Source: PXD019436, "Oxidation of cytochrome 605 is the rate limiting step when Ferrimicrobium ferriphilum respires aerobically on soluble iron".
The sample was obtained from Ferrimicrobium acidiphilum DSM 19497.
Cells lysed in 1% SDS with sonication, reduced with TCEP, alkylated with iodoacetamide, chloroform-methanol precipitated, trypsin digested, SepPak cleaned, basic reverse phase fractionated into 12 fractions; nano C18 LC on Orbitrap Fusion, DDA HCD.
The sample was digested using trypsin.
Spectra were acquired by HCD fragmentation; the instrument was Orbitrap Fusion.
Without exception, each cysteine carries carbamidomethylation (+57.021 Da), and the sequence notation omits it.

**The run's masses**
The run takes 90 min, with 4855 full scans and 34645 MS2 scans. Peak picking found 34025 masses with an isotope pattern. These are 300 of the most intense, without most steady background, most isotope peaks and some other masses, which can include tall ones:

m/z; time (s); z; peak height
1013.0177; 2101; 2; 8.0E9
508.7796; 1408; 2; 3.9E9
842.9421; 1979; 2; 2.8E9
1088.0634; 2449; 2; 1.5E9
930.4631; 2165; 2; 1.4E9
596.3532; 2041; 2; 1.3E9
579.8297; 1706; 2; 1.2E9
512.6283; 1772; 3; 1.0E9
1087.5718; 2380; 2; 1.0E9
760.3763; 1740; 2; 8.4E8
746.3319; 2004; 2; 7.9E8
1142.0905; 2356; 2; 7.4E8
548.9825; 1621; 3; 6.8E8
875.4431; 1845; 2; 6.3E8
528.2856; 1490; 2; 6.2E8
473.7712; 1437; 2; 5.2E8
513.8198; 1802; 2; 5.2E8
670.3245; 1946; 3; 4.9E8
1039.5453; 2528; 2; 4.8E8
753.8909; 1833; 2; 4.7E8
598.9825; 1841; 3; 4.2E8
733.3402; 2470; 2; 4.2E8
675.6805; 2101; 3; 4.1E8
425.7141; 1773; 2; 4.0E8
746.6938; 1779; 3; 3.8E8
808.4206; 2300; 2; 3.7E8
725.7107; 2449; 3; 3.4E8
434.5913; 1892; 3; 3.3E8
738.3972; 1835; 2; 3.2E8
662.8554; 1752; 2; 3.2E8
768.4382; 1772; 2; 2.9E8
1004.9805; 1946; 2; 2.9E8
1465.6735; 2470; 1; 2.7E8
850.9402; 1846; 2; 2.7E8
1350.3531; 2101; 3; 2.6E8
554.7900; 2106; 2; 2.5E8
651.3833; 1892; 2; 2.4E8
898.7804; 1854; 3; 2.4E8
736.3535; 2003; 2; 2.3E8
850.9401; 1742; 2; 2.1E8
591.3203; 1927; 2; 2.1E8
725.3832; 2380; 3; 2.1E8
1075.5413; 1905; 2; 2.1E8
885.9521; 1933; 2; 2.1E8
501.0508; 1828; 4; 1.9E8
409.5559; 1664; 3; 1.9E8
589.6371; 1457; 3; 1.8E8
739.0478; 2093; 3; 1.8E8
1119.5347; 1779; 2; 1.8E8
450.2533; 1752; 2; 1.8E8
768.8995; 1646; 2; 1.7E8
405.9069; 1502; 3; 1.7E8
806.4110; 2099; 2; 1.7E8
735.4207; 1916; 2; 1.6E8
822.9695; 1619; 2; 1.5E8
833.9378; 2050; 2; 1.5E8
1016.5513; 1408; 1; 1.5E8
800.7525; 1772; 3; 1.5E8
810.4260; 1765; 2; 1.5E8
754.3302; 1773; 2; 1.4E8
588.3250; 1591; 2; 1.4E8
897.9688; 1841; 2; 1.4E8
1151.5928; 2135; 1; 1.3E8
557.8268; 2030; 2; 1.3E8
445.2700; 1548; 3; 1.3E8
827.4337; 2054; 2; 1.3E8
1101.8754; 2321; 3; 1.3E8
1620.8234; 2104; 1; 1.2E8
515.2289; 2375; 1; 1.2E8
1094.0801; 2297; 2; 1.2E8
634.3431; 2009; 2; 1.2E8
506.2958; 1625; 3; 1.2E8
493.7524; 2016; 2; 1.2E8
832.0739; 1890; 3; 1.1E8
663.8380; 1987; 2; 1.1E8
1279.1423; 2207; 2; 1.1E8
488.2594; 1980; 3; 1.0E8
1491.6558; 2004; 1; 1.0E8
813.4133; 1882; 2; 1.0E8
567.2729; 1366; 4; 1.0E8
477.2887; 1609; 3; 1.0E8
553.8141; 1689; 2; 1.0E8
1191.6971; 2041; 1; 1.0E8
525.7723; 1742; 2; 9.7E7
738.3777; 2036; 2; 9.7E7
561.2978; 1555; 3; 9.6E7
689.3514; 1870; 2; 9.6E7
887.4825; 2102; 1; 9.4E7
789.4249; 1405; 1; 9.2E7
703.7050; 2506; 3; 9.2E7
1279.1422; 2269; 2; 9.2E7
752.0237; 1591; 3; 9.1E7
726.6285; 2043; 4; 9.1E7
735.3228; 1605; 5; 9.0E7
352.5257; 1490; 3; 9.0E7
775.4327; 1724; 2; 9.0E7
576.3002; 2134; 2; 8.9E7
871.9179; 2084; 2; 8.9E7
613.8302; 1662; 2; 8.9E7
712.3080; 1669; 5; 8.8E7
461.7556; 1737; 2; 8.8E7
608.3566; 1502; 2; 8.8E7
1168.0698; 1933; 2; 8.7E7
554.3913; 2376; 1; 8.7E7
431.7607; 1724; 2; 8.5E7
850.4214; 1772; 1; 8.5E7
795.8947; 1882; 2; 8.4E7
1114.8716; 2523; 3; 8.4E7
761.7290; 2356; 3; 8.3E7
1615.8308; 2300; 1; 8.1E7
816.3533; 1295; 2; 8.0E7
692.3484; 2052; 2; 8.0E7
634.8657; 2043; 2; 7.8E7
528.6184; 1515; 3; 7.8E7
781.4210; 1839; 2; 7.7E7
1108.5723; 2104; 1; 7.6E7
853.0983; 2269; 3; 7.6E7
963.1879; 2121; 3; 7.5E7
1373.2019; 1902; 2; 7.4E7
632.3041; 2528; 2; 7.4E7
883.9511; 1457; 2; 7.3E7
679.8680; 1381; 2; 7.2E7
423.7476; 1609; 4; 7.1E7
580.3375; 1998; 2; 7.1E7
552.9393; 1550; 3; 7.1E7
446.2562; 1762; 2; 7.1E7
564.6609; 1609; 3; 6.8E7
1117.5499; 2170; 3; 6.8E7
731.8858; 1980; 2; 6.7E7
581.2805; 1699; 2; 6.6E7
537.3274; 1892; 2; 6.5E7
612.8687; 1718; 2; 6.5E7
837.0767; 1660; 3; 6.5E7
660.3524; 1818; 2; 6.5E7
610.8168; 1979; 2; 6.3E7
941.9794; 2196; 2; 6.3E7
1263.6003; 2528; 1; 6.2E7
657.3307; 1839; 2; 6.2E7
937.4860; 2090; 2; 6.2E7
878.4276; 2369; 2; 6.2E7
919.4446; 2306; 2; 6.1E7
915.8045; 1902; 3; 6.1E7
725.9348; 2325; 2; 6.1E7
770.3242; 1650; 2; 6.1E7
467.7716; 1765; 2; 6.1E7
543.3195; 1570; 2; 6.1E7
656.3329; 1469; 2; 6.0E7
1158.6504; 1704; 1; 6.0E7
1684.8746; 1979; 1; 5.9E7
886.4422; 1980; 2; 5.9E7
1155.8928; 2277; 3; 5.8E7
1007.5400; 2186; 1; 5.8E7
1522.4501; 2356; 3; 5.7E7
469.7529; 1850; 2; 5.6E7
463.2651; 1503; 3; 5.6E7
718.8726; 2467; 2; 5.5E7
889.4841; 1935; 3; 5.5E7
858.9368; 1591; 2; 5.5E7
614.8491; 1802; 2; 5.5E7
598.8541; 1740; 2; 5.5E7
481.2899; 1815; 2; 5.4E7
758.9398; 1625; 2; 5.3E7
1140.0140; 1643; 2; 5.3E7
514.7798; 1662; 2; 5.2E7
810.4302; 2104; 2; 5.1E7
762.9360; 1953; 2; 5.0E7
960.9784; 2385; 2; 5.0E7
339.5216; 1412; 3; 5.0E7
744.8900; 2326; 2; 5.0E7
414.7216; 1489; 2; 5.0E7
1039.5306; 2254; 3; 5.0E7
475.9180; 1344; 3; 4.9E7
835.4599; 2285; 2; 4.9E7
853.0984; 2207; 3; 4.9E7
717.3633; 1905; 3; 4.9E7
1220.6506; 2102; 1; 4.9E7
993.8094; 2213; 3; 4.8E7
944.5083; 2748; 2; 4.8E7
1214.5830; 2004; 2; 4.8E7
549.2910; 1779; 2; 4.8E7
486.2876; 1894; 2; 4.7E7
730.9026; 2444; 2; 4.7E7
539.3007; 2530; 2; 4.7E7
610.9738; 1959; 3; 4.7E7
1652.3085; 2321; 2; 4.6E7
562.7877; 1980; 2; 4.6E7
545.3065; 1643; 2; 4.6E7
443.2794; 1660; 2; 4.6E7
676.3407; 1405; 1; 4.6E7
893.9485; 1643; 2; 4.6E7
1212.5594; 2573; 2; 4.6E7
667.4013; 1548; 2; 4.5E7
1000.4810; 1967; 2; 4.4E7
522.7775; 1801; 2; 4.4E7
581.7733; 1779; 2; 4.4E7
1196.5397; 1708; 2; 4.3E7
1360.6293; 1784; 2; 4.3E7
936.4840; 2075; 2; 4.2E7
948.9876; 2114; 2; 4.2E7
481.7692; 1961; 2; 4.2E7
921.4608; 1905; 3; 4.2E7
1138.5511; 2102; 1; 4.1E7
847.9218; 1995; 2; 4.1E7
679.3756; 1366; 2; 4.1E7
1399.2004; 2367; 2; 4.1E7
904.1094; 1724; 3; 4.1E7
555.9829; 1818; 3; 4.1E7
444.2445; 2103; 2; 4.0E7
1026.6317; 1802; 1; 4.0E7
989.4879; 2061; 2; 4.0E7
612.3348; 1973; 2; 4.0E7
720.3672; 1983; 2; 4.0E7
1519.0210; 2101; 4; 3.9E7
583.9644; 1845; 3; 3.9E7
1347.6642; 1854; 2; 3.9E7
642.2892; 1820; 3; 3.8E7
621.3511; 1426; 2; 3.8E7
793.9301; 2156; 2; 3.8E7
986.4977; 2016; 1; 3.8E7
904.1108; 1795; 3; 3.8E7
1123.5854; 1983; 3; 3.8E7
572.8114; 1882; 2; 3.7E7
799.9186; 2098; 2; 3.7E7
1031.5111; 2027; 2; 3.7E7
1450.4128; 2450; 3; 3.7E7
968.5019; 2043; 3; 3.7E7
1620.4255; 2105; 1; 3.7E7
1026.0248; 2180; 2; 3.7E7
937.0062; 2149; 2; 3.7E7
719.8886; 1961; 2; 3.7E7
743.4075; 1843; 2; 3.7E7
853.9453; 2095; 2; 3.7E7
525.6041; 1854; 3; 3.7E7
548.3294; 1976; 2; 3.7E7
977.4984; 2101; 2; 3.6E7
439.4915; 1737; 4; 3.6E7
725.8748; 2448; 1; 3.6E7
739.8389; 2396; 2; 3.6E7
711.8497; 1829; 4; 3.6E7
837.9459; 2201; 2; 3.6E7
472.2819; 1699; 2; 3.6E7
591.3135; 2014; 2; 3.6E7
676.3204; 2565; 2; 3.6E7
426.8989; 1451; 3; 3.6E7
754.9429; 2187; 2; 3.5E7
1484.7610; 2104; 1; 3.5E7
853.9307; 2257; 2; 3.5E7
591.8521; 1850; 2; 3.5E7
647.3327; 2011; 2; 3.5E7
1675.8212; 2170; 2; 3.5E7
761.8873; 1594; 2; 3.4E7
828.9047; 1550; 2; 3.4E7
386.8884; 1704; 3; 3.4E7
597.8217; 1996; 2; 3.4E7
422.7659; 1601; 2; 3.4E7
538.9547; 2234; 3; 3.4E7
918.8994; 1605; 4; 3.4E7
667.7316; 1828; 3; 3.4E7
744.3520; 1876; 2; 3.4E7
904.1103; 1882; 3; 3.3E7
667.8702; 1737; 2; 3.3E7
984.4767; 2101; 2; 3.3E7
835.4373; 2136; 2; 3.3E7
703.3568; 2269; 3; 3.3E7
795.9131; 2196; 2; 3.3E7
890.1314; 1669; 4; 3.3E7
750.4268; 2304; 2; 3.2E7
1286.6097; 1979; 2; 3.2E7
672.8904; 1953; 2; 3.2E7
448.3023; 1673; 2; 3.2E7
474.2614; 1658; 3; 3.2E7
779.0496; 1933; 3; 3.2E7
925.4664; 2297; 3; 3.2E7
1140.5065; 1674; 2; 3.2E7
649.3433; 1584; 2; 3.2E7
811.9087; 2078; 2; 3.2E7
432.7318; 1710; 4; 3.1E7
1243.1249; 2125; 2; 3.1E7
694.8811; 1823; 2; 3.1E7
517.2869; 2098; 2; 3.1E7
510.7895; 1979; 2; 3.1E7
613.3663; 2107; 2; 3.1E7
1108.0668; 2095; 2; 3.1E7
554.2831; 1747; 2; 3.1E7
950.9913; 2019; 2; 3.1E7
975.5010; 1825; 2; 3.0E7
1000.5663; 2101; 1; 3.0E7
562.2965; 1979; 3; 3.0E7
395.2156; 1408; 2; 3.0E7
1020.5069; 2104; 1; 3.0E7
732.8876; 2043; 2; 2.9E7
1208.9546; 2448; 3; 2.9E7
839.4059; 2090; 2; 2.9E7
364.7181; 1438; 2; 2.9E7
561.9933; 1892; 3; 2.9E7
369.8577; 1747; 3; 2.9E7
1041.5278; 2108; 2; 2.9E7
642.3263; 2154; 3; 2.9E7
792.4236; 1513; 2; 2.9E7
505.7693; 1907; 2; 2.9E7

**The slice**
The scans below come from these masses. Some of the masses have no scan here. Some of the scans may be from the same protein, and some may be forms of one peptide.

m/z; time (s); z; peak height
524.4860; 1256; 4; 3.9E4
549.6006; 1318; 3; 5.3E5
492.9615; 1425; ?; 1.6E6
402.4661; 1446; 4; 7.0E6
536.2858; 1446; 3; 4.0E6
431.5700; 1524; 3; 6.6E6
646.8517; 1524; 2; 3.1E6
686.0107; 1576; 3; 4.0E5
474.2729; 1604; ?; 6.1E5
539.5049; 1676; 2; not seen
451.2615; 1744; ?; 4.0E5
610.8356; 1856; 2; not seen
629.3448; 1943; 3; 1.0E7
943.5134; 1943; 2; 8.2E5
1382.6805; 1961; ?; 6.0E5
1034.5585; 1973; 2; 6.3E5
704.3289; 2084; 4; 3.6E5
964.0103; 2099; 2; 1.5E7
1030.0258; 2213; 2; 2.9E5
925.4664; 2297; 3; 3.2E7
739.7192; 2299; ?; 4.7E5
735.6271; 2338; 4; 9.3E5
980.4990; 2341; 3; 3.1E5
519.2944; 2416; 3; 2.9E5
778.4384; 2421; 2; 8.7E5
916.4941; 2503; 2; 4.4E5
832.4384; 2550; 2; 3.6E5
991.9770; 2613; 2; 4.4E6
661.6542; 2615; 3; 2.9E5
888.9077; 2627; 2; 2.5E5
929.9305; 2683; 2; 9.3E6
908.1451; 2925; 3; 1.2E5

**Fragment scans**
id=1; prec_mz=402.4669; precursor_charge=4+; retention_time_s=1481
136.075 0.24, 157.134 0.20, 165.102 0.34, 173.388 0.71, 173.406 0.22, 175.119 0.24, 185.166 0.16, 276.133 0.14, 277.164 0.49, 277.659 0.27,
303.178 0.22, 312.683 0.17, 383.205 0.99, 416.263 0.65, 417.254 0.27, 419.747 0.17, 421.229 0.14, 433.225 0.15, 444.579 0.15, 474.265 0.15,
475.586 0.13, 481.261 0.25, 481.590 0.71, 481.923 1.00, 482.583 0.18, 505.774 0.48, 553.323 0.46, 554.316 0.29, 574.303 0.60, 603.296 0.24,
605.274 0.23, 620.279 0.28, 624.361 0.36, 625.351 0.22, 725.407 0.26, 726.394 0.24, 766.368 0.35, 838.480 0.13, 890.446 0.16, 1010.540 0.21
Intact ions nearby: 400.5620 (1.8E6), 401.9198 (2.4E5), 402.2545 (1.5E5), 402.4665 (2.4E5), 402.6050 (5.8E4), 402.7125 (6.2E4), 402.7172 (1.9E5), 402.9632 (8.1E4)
Assignment: FQAIHGDLTAHIQR (99%)
Protein: Neutral endopeptidase (pepO, A0A0D8FS07)
Ions assigned: y1 at 175.119, b2 at 276.133, y4^2 at 277.164, y2 at 303.178, y5^2 at 312.683, y10^3 at 383.205, y3 at 416.263, y7^2 at 419.747, y12^3 at 444.579, y9^2 at 505.774, y4 at 553.323, y10^2 at 574.303, y5 at 624.361, y6 at 725.407, y9 at 1010.540

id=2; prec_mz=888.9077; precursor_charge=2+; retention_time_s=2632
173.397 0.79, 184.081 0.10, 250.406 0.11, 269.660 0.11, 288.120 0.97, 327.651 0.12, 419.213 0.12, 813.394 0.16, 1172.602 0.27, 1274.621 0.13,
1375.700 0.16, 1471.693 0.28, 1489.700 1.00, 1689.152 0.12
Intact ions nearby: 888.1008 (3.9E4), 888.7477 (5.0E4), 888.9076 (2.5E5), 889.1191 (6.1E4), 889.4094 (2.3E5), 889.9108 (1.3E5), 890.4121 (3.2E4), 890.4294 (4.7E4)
Assignment: EGLASAFHLFVDSDPGD (60%) / something unlisted (40%)
Protein: Neutral endopeptidase (pepO, A0A0D8FS07), if the peptide is right
Ions assigned: y3 at 288.120, b8 at 813.394, b11 at 1172.602, b14-18 at 1471.693, b14 at 1489.700

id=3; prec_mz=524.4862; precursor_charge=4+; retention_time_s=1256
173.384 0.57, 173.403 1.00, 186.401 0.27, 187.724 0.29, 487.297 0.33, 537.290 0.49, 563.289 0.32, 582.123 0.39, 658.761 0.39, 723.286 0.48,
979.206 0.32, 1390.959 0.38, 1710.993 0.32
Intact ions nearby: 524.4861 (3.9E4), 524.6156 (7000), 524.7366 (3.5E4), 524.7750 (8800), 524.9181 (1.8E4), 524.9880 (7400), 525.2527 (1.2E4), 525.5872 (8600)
Assignment: SYGSMHHAAMADGELTTSTK (60%) / something unlisted (40%)
Protein: Carboxymuconolactone decarboxylase family protein (FEAC_01200, A0A0D8FXY3), if the peptide is right
Ions assigned: y5 at 537.290, b13^2 at 658.761, b14^2 at 723.286

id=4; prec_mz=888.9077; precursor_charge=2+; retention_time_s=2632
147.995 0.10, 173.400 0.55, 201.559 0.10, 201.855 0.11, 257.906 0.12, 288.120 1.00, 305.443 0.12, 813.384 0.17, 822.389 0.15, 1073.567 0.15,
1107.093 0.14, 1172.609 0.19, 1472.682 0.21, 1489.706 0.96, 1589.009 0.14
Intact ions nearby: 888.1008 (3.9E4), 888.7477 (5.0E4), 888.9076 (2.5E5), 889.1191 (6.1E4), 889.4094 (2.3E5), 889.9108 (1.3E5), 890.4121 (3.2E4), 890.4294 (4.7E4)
Assignment: EGLASAFHLFVDSDPGD (90%)
Protein: Neutral endopeptidase (pepO, A0A0D8FS07)
Ions assigned: y3 at 288.120, b8 at 813.384, b16^2 at 822.389, b11 at 1172.609, b14 at 1489.706

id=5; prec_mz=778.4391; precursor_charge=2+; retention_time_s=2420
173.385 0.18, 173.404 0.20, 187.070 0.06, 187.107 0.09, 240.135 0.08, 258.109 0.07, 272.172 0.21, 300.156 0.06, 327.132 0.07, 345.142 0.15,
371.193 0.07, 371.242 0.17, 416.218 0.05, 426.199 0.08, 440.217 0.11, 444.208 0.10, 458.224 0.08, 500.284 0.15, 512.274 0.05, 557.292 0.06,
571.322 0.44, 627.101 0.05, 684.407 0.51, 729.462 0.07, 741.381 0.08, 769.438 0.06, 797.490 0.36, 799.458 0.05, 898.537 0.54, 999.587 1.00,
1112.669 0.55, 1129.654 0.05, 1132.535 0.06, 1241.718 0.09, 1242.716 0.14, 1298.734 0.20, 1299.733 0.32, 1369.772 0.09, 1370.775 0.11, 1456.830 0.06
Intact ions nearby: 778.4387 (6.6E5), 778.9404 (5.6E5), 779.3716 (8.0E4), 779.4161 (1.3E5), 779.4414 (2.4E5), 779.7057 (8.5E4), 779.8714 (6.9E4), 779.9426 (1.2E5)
Assignment: VSAGELTTLIAEVPR (99%)
Protein: DNA primase (dnaG1, A0A0D8FRR7)
Ions assigned: internal-GE at 187.070, b2 at 187.107, b3-18 at 240.135, internal-AGE at 258.109, y2 at 272.172, internal-GEL at 300.156, internal-SAGE at 345.142, internal-AGEL at 371.193, y3 at 371.242, a5 at 416.218, b5-18 at 426.199, b5 at 444.208, y4 at 500.284, b6 at 557.292, y5 at 571.322, y6 at 684.407, b8-18 at 741.381, prec-18^2 at 769.438, y7 at 797.490, y8 at 898.537, y9 at 999.587, y10 at 1112.669, y11 at 1241.718, y11 M+1 at 1242.716, y12 at 1298.734, y12 M+1 at 1299.733, y13 at 1369.772, y13 M+1 at 1370.775

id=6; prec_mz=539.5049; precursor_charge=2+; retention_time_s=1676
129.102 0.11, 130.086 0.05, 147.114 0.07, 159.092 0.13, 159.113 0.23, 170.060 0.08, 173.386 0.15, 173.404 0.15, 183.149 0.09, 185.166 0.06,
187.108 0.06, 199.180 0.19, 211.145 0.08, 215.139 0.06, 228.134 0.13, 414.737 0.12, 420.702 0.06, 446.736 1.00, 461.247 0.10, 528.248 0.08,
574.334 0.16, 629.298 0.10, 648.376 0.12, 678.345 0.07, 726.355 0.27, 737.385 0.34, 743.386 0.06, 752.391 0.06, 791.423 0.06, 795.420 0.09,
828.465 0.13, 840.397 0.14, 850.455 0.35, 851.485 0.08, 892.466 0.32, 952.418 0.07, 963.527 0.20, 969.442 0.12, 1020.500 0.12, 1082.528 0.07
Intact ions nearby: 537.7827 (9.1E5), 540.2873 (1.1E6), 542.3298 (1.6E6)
Assignment: no confident match
Some peaks fit a peptide that may have been co-isolated: LLGAIHSDGVILENPTSHER [z=4] - y5 at 629.298, y6 at 726.355, y7 at 840.397, b10 at 963.527, y8 at 969.442, y9 at 1082.528

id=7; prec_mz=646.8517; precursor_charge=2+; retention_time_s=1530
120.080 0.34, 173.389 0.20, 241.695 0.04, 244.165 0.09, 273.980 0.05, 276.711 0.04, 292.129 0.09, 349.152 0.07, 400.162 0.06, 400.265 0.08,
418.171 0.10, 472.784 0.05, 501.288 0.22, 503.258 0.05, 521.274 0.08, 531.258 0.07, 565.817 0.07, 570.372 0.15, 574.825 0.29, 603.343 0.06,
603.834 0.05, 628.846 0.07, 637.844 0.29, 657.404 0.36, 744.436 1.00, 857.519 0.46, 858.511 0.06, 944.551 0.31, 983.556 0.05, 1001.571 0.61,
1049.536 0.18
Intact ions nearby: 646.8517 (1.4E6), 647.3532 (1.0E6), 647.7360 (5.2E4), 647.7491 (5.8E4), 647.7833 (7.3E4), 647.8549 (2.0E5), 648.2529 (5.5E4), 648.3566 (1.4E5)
Assignment: SGFGSLSSGLRPK (99%)
Protein: D-alanine--D-alanine ligase (ddl, A0A0D8FRK4)
Ions assigned: imm F at 120.080, y2 at 244.165, b3 at 292.129, b4 at 349.152, y3 at 400.265, b5-18 at 418.171, y9^2 at 472.784, y10^2 at 501.288, b6-18 at 531.258, y11-18^2 at 565.817, y5 at 570.372, y11^2 at 574.825, y12^2 at 603.343, prec-18^2 at 637.844, y6 at 657.404, y7 at 744.436, y8 at 857.519, y9 at 944.551, y10-18 at 983.556, y10 at 1001.571, b11 at 1049.536

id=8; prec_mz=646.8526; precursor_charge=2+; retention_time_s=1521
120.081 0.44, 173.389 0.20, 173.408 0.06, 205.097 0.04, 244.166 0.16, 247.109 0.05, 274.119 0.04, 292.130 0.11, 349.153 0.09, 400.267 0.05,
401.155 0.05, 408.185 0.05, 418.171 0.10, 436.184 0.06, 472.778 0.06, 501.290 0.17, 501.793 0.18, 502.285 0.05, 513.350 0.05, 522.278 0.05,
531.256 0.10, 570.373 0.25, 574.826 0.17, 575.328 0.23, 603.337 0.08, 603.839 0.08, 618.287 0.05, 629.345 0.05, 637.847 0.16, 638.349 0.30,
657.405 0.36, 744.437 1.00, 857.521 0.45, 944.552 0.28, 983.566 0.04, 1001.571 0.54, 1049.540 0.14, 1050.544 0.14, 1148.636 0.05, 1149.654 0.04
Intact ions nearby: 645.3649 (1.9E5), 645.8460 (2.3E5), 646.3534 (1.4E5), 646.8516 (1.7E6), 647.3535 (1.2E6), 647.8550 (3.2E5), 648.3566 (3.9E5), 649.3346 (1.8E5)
The same precursor as scan 7 and at about the same time. Shared peaks include scan 7's y7, y8, y9, y9^2, y10, y10^2, y11^2 and y12^2.
Assignment: SGFGSLSSGLRPK (99%)
Protein: D-alanine--D-alanine ligase (ddl, A0A0D8FRK4)
Ions assigned: imm F at 120.081, internal-GF at 205.097, y2 at 244.166, b3-18 at 274.119, b3 at 292.130, b4 at 349.153, y3 at 400.267, a5 at 408.185, b5-18 at 418.171, b5 at 436.184, y9^2 at 472.778, y10^2 at 501.290, y10^2 M+1 at 501.793, y4 at 513.350, b6-18 at 531.256, y5 at 570.373, y11^2 at 574.826, y11^2 M+1 at 575.328, y12^2 at 603.337, y12^2 M+1 at 603.839, b7-18 at 618.287, prec-18^2 at 637.847, y6 at 657.405, y7 at 744.437, y8 at 857.521, y9 at 944.552, y10-18 at 983.566, y10 at 1001.571, b11 at 1049.540, b11 M+1 at 1050.544, y11 at 1148.636

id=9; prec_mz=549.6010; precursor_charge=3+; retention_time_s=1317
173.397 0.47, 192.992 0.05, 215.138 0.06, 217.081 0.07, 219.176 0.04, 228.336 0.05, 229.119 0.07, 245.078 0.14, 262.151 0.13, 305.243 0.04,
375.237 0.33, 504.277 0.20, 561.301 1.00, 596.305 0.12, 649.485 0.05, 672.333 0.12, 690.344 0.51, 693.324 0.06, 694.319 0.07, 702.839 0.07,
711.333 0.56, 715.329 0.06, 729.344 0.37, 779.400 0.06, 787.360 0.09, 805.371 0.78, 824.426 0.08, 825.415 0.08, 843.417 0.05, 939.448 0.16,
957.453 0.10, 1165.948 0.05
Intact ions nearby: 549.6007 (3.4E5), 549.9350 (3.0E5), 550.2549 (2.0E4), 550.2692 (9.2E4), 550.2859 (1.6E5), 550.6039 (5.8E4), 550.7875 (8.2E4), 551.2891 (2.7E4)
Assignment: ELKNQ[+0.9840]DIDEGEISR (55%) / ELKN[+0.9840]QDIDEGEISR (40%)
The fragments leave the site open.
Protein: Signal recognition particle protein (ffh, A0A0D8FVN2)
Ions assigned (top candidate): a2 at 215.138, internal-Q[+0.9840]D-28 at 217.081, internal-DI at 229.119, internal-Q[+0.9840]D at 245.078, y2 at 262.151, y3 at 375.237, y4 at 504.277, y5 at 561.301, b5-18 at 596.305, y6-18 at 672.333, y6 at 690.344, b12^2 at 693.324, y12-17^2 at 694.319, y12^2 at 702.839, b6-18 at 711.333, b6 at 729.344, y7-18 at 787.360, y7 at 805.371, b7-18 at 824.426, b8-18 at 939.448, b8 at 957.453

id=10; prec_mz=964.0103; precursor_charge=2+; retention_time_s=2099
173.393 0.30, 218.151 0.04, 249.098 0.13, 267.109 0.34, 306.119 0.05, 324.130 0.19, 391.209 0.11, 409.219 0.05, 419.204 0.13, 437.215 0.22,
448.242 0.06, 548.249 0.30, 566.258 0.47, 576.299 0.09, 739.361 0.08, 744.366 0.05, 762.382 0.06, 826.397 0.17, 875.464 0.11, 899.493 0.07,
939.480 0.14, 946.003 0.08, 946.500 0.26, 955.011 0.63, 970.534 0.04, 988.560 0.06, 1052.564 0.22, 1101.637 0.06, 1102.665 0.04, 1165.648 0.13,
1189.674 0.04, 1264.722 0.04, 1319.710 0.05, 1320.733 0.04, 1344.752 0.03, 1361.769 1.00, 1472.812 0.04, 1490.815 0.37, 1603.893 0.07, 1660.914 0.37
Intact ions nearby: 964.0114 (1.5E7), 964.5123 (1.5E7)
Assignment: EHGIEPVILLSYGATEAK (99%)
Protein: ATP phosphoribosyltransferase (hisG, A0A0D8FT84)
Ions assigned: y2 at 218.151, b2-18 at 249.098, b2 at 267.109, b3-18 at 306.119, b3 at 324.130, a4 at 409.219, b4-18 at 419.204, b4 at 437.215, y4 at 448.242, b5-18 at 548.249, b5 at 566.258, y6 at 576.299, y7 at 739.361, b7-18 at 744.366, b7 at 762.382, y8 at 826.397, b8 at 875.464, y17^2 at 899.493, y9 at 939.480, prec-18^2 at 955.011, b9-18 at 970.534, y10 at 1052.564, b10 at 1101.637, y11 at 1165.648, y12 at 1264.722, y13-17 at 1344.752, y13 at 1361.769, y14-18 at 1472.812, y14 at 1490.815, y15 at 1603.893, y16 at 1660.914

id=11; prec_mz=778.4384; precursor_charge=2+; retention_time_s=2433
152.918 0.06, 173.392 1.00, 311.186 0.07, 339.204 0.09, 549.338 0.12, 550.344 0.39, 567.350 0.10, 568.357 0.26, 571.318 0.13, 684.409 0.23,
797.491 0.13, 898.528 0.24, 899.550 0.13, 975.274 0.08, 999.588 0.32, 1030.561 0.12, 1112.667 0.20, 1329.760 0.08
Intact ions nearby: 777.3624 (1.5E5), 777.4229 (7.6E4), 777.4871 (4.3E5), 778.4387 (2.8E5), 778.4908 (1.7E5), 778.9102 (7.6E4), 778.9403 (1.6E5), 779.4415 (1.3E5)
Same precursor as scan 5 and at about the same time. Recurring here: scan 5's y5, y6, y7, y8, y9 and y10.
Assignment: VSAGELTTLIAEVPR (90%)
Protein: DNA primase (dnaG1, A0A0D8FRR7)
Ions assigned: y5 at 571.318, y6 at 684.409, y7 at 797.491, y8 at 898.528, y9 at 999.588, y10 at 1112.667

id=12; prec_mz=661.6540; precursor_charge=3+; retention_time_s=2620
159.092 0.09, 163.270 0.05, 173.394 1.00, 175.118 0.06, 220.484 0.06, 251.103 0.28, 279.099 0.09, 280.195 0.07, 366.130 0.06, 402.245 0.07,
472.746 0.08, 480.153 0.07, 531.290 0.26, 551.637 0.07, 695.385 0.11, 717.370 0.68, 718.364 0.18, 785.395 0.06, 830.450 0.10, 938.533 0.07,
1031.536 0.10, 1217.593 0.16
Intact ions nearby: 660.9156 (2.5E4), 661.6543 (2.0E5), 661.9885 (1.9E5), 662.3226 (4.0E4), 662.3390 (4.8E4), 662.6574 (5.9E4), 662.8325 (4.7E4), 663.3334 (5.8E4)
Assignment: DYSTLSVDASNLWENIR (99%)
Protein: Neutral endopeptidase (pepO, A0A0D8FS07)
Ions assigned: imm W at 159.092, y1 at 175.118, a2 at 251.103, b2 at 279.099, b3 at 366.130, y3 at 402.245, y7^2 at 472.746, y4 at 531.290, y5 at 717.370, y6 at 830.450, y8 at 1031.536, y10 at 1217.593

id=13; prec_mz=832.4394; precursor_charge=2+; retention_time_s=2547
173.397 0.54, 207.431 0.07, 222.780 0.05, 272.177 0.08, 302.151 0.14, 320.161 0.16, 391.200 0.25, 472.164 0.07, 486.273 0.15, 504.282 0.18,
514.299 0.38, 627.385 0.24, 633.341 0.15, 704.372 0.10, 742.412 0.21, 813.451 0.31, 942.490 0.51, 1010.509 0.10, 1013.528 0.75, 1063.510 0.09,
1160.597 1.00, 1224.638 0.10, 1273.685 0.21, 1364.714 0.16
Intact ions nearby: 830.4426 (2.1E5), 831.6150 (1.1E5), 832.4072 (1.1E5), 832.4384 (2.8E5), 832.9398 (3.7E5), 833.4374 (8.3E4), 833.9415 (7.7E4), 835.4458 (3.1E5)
Assignment: ATFALFAEADLPIER (99%)
Protein: ATP phosphoribosyltransferase (hisG, A0A0D8FT84)
Ions assigned: b3-18 at 302.151, b3 at 320.161, b4 at 391.200, b5-18 at 486.273, b5 at 504.282, y4 at 514.299, y5 at 627.385, b6-18 at 633.341, b7-18 at 704.372, y6 at 742.412, y7 at 813.451, y8 at 942.490, y9 at 1013.528, y10 at 1160.597, y11 at 1273.685

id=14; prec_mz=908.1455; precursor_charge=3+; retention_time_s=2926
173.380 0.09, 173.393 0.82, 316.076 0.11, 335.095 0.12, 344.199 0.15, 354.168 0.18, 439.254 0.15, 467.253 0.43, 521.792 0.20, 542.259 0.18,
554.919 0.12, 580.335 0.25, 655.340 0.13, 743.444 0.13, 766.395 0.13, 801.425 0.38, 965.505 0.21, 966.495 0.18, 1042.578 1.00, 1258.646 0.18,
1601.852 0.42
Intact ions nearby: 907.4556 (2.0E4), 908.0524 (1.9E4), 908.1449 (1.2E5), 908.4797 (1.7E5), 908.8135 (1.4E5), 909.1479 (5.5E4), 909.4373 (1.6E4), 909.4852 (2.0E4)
Assignment: [-17.0265]-QLEILGEQAGVPVFSEPTTPVEVATK (90%)
Protein: Signal recognition particle protein (ffh, A0A0D8FVN2)
Ions assigned: internal-PVF at 344.199, b3 at 354.168, a4 at 439.254, b4 at 467.253, y10^2 at 521.792, b5 at 580.335, y7 at 743.444, b7 at 766.395, y15^2 at 801.425, b9 at 965.505, y10 at 1042.578, y12 at 1258.646, y15 at 1601.852

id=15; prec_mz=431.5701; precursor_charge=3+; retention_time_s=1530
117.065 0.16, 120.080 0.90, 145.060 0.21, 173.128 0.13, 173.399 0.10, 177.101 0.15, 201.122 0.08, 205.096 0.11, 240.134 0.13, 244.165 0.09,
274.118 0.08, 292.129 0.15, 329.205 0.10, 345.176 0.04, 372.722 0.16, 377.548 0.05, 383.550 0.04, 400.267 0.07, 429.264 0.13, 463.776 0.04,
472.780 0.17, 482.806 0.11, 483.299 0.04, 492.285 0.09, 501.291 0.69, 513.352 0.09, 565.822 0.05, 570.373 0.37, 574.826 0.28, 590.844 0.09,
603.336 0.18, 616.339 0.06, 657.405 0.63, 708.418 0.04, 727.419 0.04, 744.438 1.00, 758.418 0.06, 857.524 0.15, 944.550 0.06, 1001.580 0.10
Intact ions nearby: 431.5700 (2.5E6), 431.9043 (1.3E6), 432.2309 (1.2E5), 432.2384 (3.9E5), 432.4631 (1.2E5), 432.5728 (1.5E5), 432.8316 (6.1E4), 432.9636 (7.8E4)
Same neutral mass as scan 7, at another charge and at about the same time. Recurring here: that scan's y7, y8, y9, y9^2, y10, y10^2, y11^2 and y12^2.
Assignment: SGFGSLSSGLRPK (99%)
Protein: D-alanine--D-alanine ligase (ddl, A0A0D8FRK4)
Ions assigned: a2 at 117.065, imm F at 120.080, b2 at 145.060, internal-SL-28 at 173.128, internal-GF-28 at 177.101, internal-SL at 201.122, internal-GF at 205.096, y2 at 244.165, b3-18 at 274.118, b3 at 292.129, y6^2 at 329.205, internal-GSLS at 345.176, y7^2 at 372.722, y11^3 at 383.550, y3 at 400.267, y8^2 at 429.264, y9-18^2 at 463.776, y9^2 at 472.780, y10-18^2 at 492.285, y10^2 at 501.291, y4 at 513.352, y11-18^2 at 565.822, y5 at 570.373, y11^2 at 574.826, y12^2 at 603.336, y6 at 657.405, y7 at 744.438, y8 at 857.524, y9 at 944.550, y10 at 1001.580

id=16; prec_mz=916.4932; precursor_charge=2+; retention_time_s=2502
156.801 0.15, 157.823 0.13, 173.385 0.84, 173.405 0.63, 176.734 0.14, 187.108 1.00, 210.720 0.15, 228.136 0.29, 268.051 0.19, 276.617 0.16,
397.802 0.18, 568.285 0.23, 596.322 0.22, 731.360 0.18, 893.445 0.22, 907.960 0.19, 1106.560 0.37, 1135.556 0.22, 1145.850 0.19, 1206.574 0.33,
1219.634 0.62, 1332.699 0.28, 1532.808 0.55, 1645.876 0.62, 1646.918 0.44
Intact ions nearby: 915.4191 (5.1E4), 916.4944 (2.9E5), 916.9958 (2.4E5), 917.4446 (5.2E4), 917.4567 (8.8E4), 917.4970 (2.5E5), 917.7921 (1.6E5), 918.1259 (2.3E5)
Assignment: LNVPSEHLSEIIEALPA (90%)
Protein: ATP phosphoribosyltransferase (hisG, A0A0D8FT84)
Ions assigned: y2 at 187.108, b2 at 228.136, b10 at 1106.560, b11 at 1219.634, b12 at 1332.699, b14 at 1532.808, b15 at 1645.876

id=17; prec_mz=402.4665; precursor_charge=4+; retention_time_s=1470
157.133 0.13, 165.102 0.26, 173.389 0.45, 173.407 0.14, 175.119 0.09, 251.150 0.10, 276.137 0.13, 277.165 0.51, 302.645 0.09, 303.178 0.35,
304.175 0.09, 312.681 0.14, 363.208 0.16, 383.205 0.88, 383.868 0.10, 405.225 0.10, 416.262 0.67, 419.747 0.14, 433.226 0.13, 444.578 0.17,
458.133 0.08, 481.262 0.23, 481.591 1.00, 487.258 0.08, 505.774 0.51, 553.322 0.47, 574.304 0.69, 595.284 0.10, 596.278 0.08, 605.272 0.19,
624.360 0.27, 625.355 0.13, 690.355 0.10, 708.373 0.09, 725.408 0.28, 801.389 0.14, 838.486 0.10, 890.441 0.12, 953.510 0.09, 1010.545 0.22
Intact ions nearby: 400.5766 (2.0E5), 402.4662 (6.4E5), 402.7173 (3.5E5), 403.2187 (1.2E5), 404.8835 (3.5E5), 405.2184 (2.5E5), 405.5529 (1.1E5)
The same precursor as scan 1 and at about the same time. Recurring here: that scan's y5^2, y6, y7^2, y9, y9^2, y10^2, y10^3 and y12^3.
Assignment: FQAIHGDLTAHIQR (99%)
Protein: Neutral endopeptidase (pepO, A0A0D8FS07)
Ions assigned: y1 at 175.119, internal-IH at 251.150, b2 at 276.137, y4^2 at 277.165, y2 at 303.178, y5-17^2 at 304.175, y5^2 at 312.681, y6^2 at 363.208, y10^3 at 383.205, y3 at 416.262, y7^2 at 419.747, y12^3 at 444.578, y13^3 at 487.258, y9^2 at 505.774, y4 at 553.322, y10^2 at 574.304, y5 at 624.360, y6-17 at 708.373, y6 at 725.408, y7 at 838.486, y8 at 953.510, y9 at 1010.545

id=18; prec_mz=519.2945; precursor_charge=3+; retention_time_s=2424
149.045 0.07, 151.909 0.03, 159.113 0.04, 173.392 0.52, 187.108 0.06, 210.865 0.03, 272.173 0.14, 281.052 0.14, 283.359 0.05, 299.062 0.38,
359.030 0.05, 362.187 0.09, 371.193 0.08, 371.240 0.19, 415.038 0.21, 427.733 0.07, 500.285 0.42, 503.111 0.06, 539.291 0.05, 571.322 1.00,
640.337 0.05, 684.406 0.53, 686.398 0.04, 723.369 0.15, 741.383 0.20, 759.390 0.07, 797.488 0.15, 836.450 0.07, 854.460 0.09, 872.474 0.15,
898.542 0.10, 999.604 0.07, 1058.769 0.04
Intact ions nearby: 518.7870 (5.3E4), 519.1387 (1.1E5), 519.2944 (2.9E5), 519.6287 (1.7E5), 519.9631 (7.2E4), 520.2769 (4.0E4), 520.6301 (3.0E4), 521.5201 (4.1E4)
The same neutral mass as scan 11, at another charge and at about the same time. The peaks in common include that scan's y5, y6, y7 and y8.
Assignment: VSAGELTTLIAEVPR (99%)
Protein: DNA primase (dnaG1, A0A0D8FRR7)
Ions assigned: a2 at 159.113, b2 at 187.108, y2 at 272.173, internal-AGEL at 371.193, y3 at 371.240, y4 at 500.285, y5 at 571.322, b7-18 at 640.337, y6 at 684.406, b8-18 at 741.383, b8 at 759.390, y7 at 797.488, b9-18 at 854.460, b9 at 872.474, y8 at 898.542

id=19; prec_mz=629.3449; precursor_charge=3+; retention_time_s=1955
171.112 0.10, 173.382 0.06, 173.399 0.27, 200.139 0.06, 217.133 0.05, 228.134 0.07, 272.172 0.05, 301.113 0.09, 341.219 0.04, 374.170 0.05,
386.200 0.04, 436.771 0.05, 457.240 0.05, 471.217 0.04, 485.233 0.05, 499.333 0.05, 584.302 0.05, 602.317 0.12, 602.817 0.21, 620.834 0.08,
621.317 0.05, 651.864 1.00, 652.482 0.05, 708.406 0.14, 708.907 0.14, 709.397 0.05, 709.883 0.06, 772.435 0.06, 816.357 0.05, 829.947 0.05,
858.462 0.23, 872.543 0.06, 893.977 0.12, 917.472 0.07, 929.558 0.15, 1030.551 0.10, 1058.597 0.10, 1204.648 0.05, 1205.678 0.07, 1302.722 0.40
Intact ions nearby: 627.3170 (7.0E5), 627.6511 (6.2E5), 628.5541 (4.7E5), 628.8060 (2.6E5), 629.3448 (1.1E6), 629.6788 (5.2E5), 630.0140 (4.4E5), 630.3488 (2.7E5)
Assignment: VAGDGAIPFEGPYIVKPR (99%)
Protein: D-alanine--D-alanine ligase (ddl, A0A0D8FRK4)
Ions assigned: b2 at 171.112, a3 at 200.139, b3 at 228.134, y2 at 272.172, internal-AGDG at 301.113, internal-PFE at 374.170, y7^2 at 436.771, b6 at 471.217, y4 at 499.333, b7 at 584.302, y11^2 at 651.864, y12^2 at 708.406, y12^2 M+1 at 708.907, y14^2 at 772.435, y15^2 at 829.947, y16^2 at 858.462, y7 at 872.543, y17^2 at 893.977, y8 at 929.558, y9 at 1058.597, y10 at 1205.678, y11 at 1302.722

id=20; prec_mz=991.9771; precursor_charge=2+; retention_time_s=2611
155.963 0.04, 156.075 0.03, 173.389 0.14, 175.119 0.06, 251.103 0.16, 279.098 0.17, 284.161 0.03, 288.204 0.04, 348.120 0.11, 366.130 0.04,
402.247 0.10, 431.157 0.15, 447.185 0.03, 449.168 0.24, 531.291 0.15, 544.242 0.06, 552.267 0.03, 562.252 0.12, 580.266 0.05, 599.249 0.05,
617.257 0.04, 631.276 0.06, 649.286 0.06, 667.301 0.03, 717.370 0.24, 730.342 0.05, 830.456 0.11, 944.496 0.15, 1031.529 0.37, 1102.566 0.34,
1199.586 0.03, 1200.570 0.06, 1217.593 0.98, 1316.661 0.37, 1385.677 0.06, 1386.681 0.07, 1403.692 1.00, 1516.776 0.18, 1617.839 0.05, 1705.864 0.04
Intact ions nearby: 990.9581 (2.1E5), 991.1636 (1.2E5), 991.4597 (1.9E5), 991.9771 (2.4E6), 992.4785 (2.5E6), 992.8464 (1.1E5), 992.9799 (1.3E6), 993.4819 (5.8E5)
The same neutral mass as scan 12, at another charge and at about the same time. Shared peaks include scan 12's b3, y1, y3, y4, y5, y6, y8 and y10.
Assignment: DYSTLSVDASNLWENIR (99%)
Protein: Neutral endopeptidase (pepO, A0A0D8FS07)
Ions assigned: y1 at 175.119, a2 at 251.103, b2 at 279.098, y2 at 288.204, b3-18 at 348.120, b3 at 366.130, y3 at 402.247, b4-18 at 449.168, y4 at 531.291, a5 at 552.267, b5-18 at 562.252, b5 at 580.266, b6-18 at 649.286, b6 at 667.301, y5 at 717.370, y6 at 830.456, y7 at 944.496, y8 at 1031.529, y9 at 1102.566, y10-18 at 1199.586, y10-17 at 1200.570, y10 at 1217.593, y11 at 1316.661, y12-18 at 1385.677, y12-18 M+1 at 1386.681, y12 at 1403.692, y13 at 1516.776, y14 at 1617.839

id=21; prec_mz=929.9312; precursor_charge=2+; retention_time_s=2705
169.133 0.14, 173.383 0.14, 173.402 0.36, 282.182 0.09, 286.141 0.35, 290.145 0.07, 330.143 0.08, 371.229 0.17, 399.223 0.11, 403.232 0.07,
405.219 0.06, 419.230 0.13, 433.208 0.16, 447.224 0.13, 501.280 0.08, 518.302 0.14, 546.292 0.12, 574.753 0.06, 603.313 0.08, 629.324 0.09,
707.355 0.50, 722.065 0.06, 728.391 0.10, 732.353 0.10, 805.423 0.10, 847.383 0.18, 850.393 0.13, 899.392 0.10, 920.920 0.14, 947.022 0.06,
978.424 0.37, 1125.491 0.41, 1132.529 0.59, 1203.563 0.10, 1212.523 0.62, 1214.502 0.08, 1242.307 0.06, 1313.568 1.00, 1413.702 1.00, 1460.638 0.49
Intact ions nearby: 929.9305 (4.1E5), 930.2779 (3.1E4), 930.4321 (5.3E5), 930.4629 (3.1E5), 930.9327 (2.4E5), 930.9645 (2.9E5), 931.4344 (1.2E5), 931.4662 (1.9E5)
Assignment: LGDLFTSFMDEEAIDR (99%)
Protein: Neutral endopeptidase (pepO, A0A0D8FS07)
Ions assigned: b3 at 286.141, y2 at 290.145, a4 at 371.229, b4 at 399.223, y3 at 403.232, internal-GDLF at 433.208, a5 at 518.302, b5 at 546.292, y5 at 603.313, b6-18 at 629.324, y6 at 732.353, y7 at 847.383, prec-18^2 at 920.920, y8 at 978.424, y9 at 1125.491, y10 at 1212.523, y11 at 1313.568, y12 at 1460.638

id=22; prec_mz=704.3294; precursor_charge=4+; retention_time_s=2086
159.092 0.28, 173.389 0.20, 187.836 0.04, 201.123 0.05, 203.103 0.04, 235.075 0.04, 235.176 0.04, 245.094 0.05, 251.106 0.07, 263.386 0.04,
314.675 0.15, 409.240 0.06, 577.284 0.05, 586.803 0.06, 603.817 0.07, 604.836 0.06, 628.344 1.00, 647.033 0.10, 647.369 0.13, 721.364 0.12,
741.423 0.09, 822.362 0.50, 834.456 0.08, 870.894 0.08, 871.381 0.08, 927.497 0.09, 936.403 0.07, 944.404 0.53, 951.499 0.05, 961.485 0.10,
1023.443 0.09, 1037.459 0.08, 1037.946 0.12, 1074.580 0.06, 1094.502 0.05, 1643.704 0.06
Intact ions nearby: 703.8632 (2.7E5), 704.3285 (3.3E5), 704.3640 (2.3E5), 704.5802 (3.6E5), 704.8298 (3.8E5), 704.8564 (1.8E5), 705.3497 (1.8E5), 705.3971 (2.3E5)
Assignment: NIDAFHDAFHTTASDPM[+15.9949]WLPVQER (60%) / something unlisted (40%)
Protein: Neutral endopeptidase (pepO, A0A0D8FS07), if the peptide is right
Ions assigned: imm W at 159.092, internal-TT at 203.103, internal-PM[+15.9949] at 245.094, y5^2 at 314.675, y9-18^2 at 577.284, y5 at 628.344, y6 at 741.423, b15^2 at 822.362, b16^2 at 870.894, y7 at 927.497, b17^2 at 944.404, b18^2 at 1037.459, b15 at 1643.704

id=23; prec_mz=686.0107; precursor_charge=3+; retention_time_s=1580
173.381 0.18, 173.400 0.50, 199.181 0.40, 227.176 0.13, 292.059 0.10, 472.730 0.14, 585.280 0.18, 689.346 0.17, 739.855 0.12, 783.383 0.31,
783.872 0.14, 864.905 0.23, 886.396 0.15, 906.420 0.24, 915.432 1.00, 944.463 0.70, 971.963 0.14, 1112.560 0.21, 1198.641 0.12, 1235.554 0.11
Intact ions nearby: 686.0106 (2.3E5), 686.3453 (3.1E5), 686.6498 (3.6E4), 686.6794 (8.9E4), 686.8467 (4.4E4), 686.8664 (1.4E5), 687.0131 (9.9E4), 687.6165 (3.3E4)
Assignment: ILTYSDKYQPGTGMASAPR (90%)
Protein: D-alanine--D-alanine ligase (ddl, A0A0D8FRK4)
Ions assigned: a2 at 199.181, b2 at 227.176, y10^2 at 472.730, y7 at 689.346, y14^2 at 739.855, y15^2 at 783.383, y16^2 at 864.905, y17-18^2 at 906.420, y17^2 at 915.432, y10 at 944.463, y18^2 at 971.963, b9 at 1112.560

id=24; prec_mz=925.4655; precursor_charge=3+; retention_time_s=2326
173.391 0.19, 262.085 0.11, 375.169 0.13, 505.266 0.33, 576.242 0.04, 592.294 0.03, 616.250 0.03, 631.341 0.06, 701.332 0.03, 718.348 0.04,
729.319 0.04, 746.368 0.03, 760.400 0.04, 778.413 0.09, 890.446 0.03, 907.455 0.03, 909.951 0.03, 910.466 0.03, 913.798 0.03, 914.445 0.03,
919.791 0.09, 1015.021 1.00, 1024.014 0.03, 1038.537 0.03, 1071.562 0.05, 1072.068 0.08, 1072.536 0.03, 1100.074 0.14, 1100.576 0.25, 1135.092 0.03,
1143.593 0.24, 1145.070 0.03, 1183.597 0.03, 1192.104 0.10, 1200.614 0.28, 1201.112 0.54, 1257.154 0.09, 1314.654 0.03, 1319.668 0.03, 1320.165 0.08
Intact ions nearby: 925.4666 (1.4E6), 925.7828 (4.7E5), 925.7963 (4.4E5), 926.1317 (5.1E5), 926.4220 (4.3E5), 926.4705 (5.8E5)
Assignment: M[+15.9949]NLNSGIPLNELSSEIRPQDDLFR (90%)
Protein: Neutral endopeptidase (pepO, A0A0D8FS07)
Ions assigned: b2 at 262.085, b3 at 375.169, b5 at 576.242, b7-17 at 729.319, y15^2 at 909.951, prec-17^3 at 919.791, y17^2 at 1015.021, y18^2 at 1071.562, y18^2 M+1 at 1072.068, y19^2 at 1100.074, y19^2 M+1 at 1100.576, y20^2 at 1143.593, y21-17^2 at 1192.104, y21^2 at 1200.614, y21^2 M+1 at 1201.112, y22^2 at 1257.154

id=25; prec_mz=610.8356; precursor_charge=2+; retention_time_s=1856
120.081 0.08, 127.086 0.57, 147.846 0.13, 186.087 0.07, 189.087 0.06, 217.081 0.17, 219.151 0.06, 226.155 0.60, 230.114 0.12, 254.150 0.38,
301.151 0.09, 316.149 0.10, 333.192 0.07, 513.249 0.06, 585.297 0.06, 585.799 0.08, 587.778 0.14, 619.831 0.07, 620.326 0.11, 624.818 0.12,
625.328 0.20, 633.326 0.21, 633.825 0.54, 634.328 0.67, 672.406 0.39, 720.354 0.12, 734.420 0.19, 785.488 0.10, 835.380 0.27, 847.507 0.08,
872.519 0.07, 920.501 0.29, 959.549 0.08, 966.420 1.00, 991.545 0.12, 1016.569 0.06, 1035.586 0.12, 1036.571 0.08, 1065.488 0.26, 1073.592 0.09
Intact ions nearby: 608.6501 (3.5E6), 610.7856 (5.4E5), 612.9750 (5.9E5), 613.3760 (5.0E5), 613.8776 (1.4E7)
Assignment: FGGSSIGIEVVR (90%)
Protein: D-alanine--D-alanine ligase (ddl, A0A0D8FRK4)
Ions assigned: imm F at 120.081, y6 at 672.406, y7 at 785.488, y8 at 872.519, y9 at 959.549, y10 at 1016.569, y11 at 1073.592

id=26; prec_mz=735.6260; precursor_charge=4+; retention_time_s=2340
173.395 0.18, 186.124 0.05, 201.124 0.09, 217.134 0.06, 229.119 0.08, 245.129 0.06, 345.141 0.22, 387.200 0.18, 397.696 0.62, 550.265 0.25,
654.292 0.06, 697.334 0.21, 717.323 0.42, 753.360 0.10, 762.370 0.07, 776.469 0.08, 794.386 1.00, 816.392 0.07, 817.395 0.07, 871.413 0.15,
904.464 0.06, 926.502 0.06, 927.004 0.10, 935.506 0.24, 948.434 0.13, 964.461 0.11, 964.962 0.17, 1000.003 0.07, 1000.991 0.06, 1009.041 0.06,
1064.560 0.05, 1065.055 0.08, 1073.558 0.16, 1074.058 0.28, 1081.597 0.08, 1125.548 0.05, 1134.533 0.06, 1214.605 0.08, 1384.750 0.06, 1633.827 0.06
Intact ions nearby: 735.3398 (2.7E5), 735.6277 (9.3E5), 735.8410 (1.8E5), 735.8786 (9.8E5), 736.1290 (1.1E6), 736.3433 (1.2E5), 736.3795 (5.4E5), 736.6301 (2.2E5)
Assignment: EVVGKPIAFASVGEKLEDFEPFYPDR (90%)
Protein: Signal recognition particle protein (ffh, A0A0D8FVN2)
Ions assigned: internal-GK at 186.124, a2 at 201.124, internal-PF-28 at 217.134, b2 at 229.119, internal-PF at 245.129, y3 at 387.200, y6^2 at 397.696, y4 at 550.265, y5 at 697.334, b8-18 at 776.469, y6 at 794.386, y14^2 at 871.413, y24^3 at 904.464, b18-18^2 at 926.502, b18-18^2 M+1 at 927.004, b18^2 at 935.506, y16^2 at 964.461, y16^2 M+1 at 964.962, b19^2 at 1009.041, b20-18^2 at 1064.560, b20-17^2 at 1065.055, b20^2 at 1073.558, b20^2 M+1 at 1074.058, b14 at 1384.750

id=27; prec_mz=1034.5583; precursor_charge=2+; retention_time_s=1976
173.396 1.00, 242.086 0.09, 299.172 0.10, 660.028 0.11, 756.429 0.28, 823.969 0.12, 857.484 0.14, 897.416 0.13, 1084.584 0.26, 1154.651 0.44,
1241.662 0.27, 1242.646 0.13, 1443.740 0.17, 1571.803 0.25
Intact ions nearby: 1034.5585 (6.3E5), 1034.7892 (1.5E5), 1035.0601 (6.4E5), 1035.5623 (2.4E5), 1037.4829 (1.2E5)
Assignment: VGVAAVGAMASPSLTPGQ[+0.9840]QVVK (45%) / VGVAAVGAMASPSLTPGQQ[+0.9840]VVK (40%) / something unlisted (15%)
The fragments leave the site open.
Protein: Signal recognition particle protein (ffh, A0A0D8FVN2)
Ions assigned (top candidate): internal-GVAA at 299.172, y7 at 756.429, y8 at 857.484, y11 at 1154.651, y12 at 1241.662, y14 at 1443.740, y16 at 1571.803

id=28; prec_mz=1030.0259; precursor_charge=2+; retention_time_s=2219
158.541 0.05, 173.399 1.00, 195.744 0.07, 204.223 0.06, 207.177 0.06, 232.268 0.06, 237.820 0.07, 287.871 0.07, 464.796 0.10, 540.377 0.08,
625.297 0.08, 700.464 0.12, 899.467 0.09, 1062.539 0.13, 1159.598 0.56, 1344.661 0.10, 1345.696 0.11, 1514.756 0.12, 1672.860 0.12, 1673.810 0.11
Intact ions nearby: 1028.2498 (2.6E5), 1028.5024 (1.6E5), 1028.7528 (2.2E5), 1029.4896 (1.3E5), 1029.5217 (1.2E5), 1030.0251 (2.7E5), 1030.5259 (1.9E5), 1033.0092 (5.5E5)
Assignment: none found

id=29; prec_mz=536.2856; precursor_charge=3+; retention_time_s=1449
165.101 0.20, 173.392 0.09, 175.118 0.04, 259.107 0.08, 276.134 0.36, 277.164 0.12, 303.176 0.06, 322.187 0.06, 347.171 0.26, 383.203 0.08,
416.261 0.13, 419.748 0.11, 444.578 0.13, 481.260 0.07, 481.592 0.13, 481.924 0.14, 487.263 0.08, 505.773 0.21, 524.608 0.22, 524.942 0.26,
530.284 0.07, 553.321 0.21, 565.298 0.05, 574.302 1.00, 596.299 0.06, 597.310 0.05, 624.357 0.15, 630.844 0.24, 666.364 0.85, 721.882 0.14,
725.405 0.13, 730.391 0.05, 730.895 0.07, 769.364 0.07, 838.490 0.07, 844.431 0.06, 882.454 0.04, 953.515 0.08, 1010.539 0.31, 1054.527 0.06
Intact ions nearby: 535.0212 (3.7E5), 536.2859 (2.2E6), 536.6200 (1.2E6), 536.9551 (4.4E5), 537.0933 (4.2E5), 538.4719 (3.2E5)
Same neutral mass as scan 17, in a different charge state and at about the same time. Recurring here: scan 17's y7, y7^2, y8, y9, y9^2, y10^2, y12^3 and y13^3.
Assignment: FQAIHGDLTAHIQR (99%)
Protein: Neutral endopeptidase (pepO, A0A0D8FS07)
Ions assigned: y1 at 175.118, b2-17 at 259.107, b2 at 276.134, y4^2 at 277.164, y2 at 303.176, internal-AIH at 322.187, b3 at 347.171, y3 at 416.261, y7^2 at 419.748, y12^3 at 444.578, y13^3 at 487.263, y9^2 at 505.773, prec-18^3 at 530.284, y4 at 553.321, y10-18^2 at 565.298, y10^2 at 574.302, b11^2 at 596.299, b5 at 597.310, y5 at 624.357, y11^2 at 630.844, y12^2 at 666.364, y13-17^2 at 721.882, y6 at 725.405, y13^2 at 730.391, y13^2 M+1 at 730.895, b7 at 769.364, y7 at 838.490, b8 at 882.454, y8 at 953.515, y9 at 1010.539, b10 at 1054.527

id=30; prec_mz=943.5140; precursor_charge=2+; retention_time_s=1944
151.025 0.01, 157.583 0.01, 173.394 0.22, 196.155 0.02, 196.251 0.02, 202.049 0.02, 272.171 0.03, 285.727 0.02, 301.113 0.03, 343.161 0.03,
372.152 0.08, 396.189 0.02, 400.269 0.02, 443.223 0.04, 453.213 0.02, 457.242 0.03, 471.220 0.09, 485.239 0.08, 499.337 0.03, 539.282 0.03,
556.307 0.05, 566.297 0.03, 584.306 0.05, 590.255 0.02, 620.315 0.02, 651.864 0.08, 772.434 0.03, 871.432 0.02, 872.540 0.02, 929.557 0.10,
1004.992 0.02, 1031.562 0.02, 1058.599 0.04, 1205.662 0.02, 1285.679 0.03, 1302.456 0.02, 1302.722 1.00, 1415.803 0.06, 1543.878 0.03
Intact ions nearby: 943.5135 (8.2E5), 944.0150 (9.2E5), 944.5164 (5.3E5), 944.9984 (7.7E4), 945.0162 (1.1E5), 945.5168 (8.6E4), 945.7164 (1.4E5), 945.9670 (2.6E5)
The same neutral mass as scan 19, at another charge and at about the same time. The peaks in common include scan 19's y4, y7, y8, y9, y10, y11, y11^2 and y14^2.
Assignment: VAGDGAIPFEGPYIVKPR (99%)
Protein: D-alanine--D-alanine ligase (ddl, A0A0D8FRK4)
Ions assigned: y2 at 272.171, internal-AGDG at 301.113, b4 at 343.161, y3 at 400.269, a6 at 443.223, b6-18 at 453.213, b6 at 471.220, y4 at 499.337, a7 at 556.307, b7-18 at 566.297, b7 at 584.306, y11^2 at 651.864, y14^2 at 772.434, y7 at 872.540, y8 at 929.557, y9 at 1058.599, y10 at 1205.662, y11-17 at 1285.679, y11 at 1302.722, y12 at 1415.803, y14 at 1543.878

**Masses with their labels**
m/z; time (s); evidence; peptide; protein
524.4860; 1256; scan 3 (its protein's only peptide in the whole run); SYGSMHHAAMADGELTTSTK (uncertain); Carboxymuconolactone decarboxylase family protein (A0A0D8FXY3), if the peptide is right (rests on one peptide)
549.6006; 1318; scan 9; ELKNQ[+0.9840]DIDEGEISR (site uncertain); ffh
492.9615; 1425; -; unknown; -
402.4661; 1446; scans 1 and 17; FQAIHGDLTAHIQR; pepO
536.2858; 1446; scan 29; FQAIHGDLTAHIQR; pepO
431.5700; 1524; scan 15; SGFGSLSSGLRPK; ddl
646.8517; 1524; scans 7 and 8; SGFGSLSSGLRPK; ddl
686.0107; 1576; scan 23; ILTYSDKYQPGTGMASAPR; ddl
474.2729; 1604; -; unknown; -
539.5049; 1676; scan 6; unknown; -
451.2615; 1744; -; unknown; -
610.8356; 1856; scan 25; FGGSSIGIEVVR; ddl
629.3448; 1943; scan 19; VAGDGAIPFEGPYIVKPR; ddl
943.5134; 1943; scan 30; VAGDGAIPFEGPYIVKPR; ddl
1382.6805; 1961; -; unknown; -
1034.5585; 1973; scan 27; VGVAAVGAMASPSLTPGQ[+0.9840]QVVK (site uncertain); ffh
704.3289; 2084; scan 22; NIDAFHDAFHTTASDPM[+15.9949]WLPVQER (uncertain); pepO, if the peptide is right
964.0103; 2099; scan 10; EHGIEPVILLSYGATEAK; hisG
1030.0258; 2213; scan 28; unknown; -
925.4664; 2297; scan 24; M[+15.9949]NLNSGIPLNELSSEIRPQDDLFR; pepO
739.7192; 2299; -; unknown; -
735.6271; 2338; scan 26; EVVGKPIAFASVGEKLEDFEPFYPDR; ffh
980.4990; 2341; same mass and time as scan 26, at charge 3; EVVGKPIAFASVGEKLEDFEPFYPDR; ffh
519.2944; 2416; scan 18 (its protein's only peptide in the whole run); VSAGELTTLIAEVPR; dnaG1 (rests on one peptide)
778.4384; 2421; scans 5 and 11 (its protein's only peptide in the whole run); VSAGELTTLIAEVPR; dnaG1 (rests on one peptide)
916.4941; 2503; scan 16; LNVPSEHLSEIIEALPA; hisG
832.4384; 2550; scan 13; ATFALFAEADLPIER; hisG
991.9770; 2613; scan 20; DYSTLSVDASNLWENIR; pepO
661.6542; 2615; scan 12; DYSTLSVDASNLWENIR; pepO
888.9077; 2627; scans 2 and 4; EGLASAFHLFVDSDPGD; pepO
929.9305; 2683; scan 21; LGDLFTSFMDEEAIDR; pepO
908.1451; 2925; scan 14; [-17.0265]-QLEILGEQAGVPVFSEPTTPVEVATK; ffh

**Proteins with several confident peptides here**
- Scans 1, 4, 12, 17, 20, 21, 24 and 29: 5 peptides of Neutral endopeptidase (pepO, A0A0D8FS07). These scans cover residues 1-24, 76-91, 123-139, 165-178 and 402-418 of its 655 residues. Scans 2 and 22 may belong here too.
- Scans 7, 8, 15, 19, 23, 25 and 30: 4 peptides of D-alanine--D-alanine ligase (ddl, A0A0D8FRK4). These scans cover residues 79-91, 157-186 and 244-262 of its 369 residues.
- Scans 9, 14, 26 and 27: 4 peptides of Signal recognition particle protein (ffh, A0A0D8FVN2). These scans cover residues 55-76, 146-171, 261-286 and 356-369 of its 444 residues.
- Scans 10, 13 and 16: 3 peptides of ATP phosphoribosyltransferase (hisG, A0A0D8FT84). These scans cover residues 14-28, 134-151 and 224-240 of its 291 residues.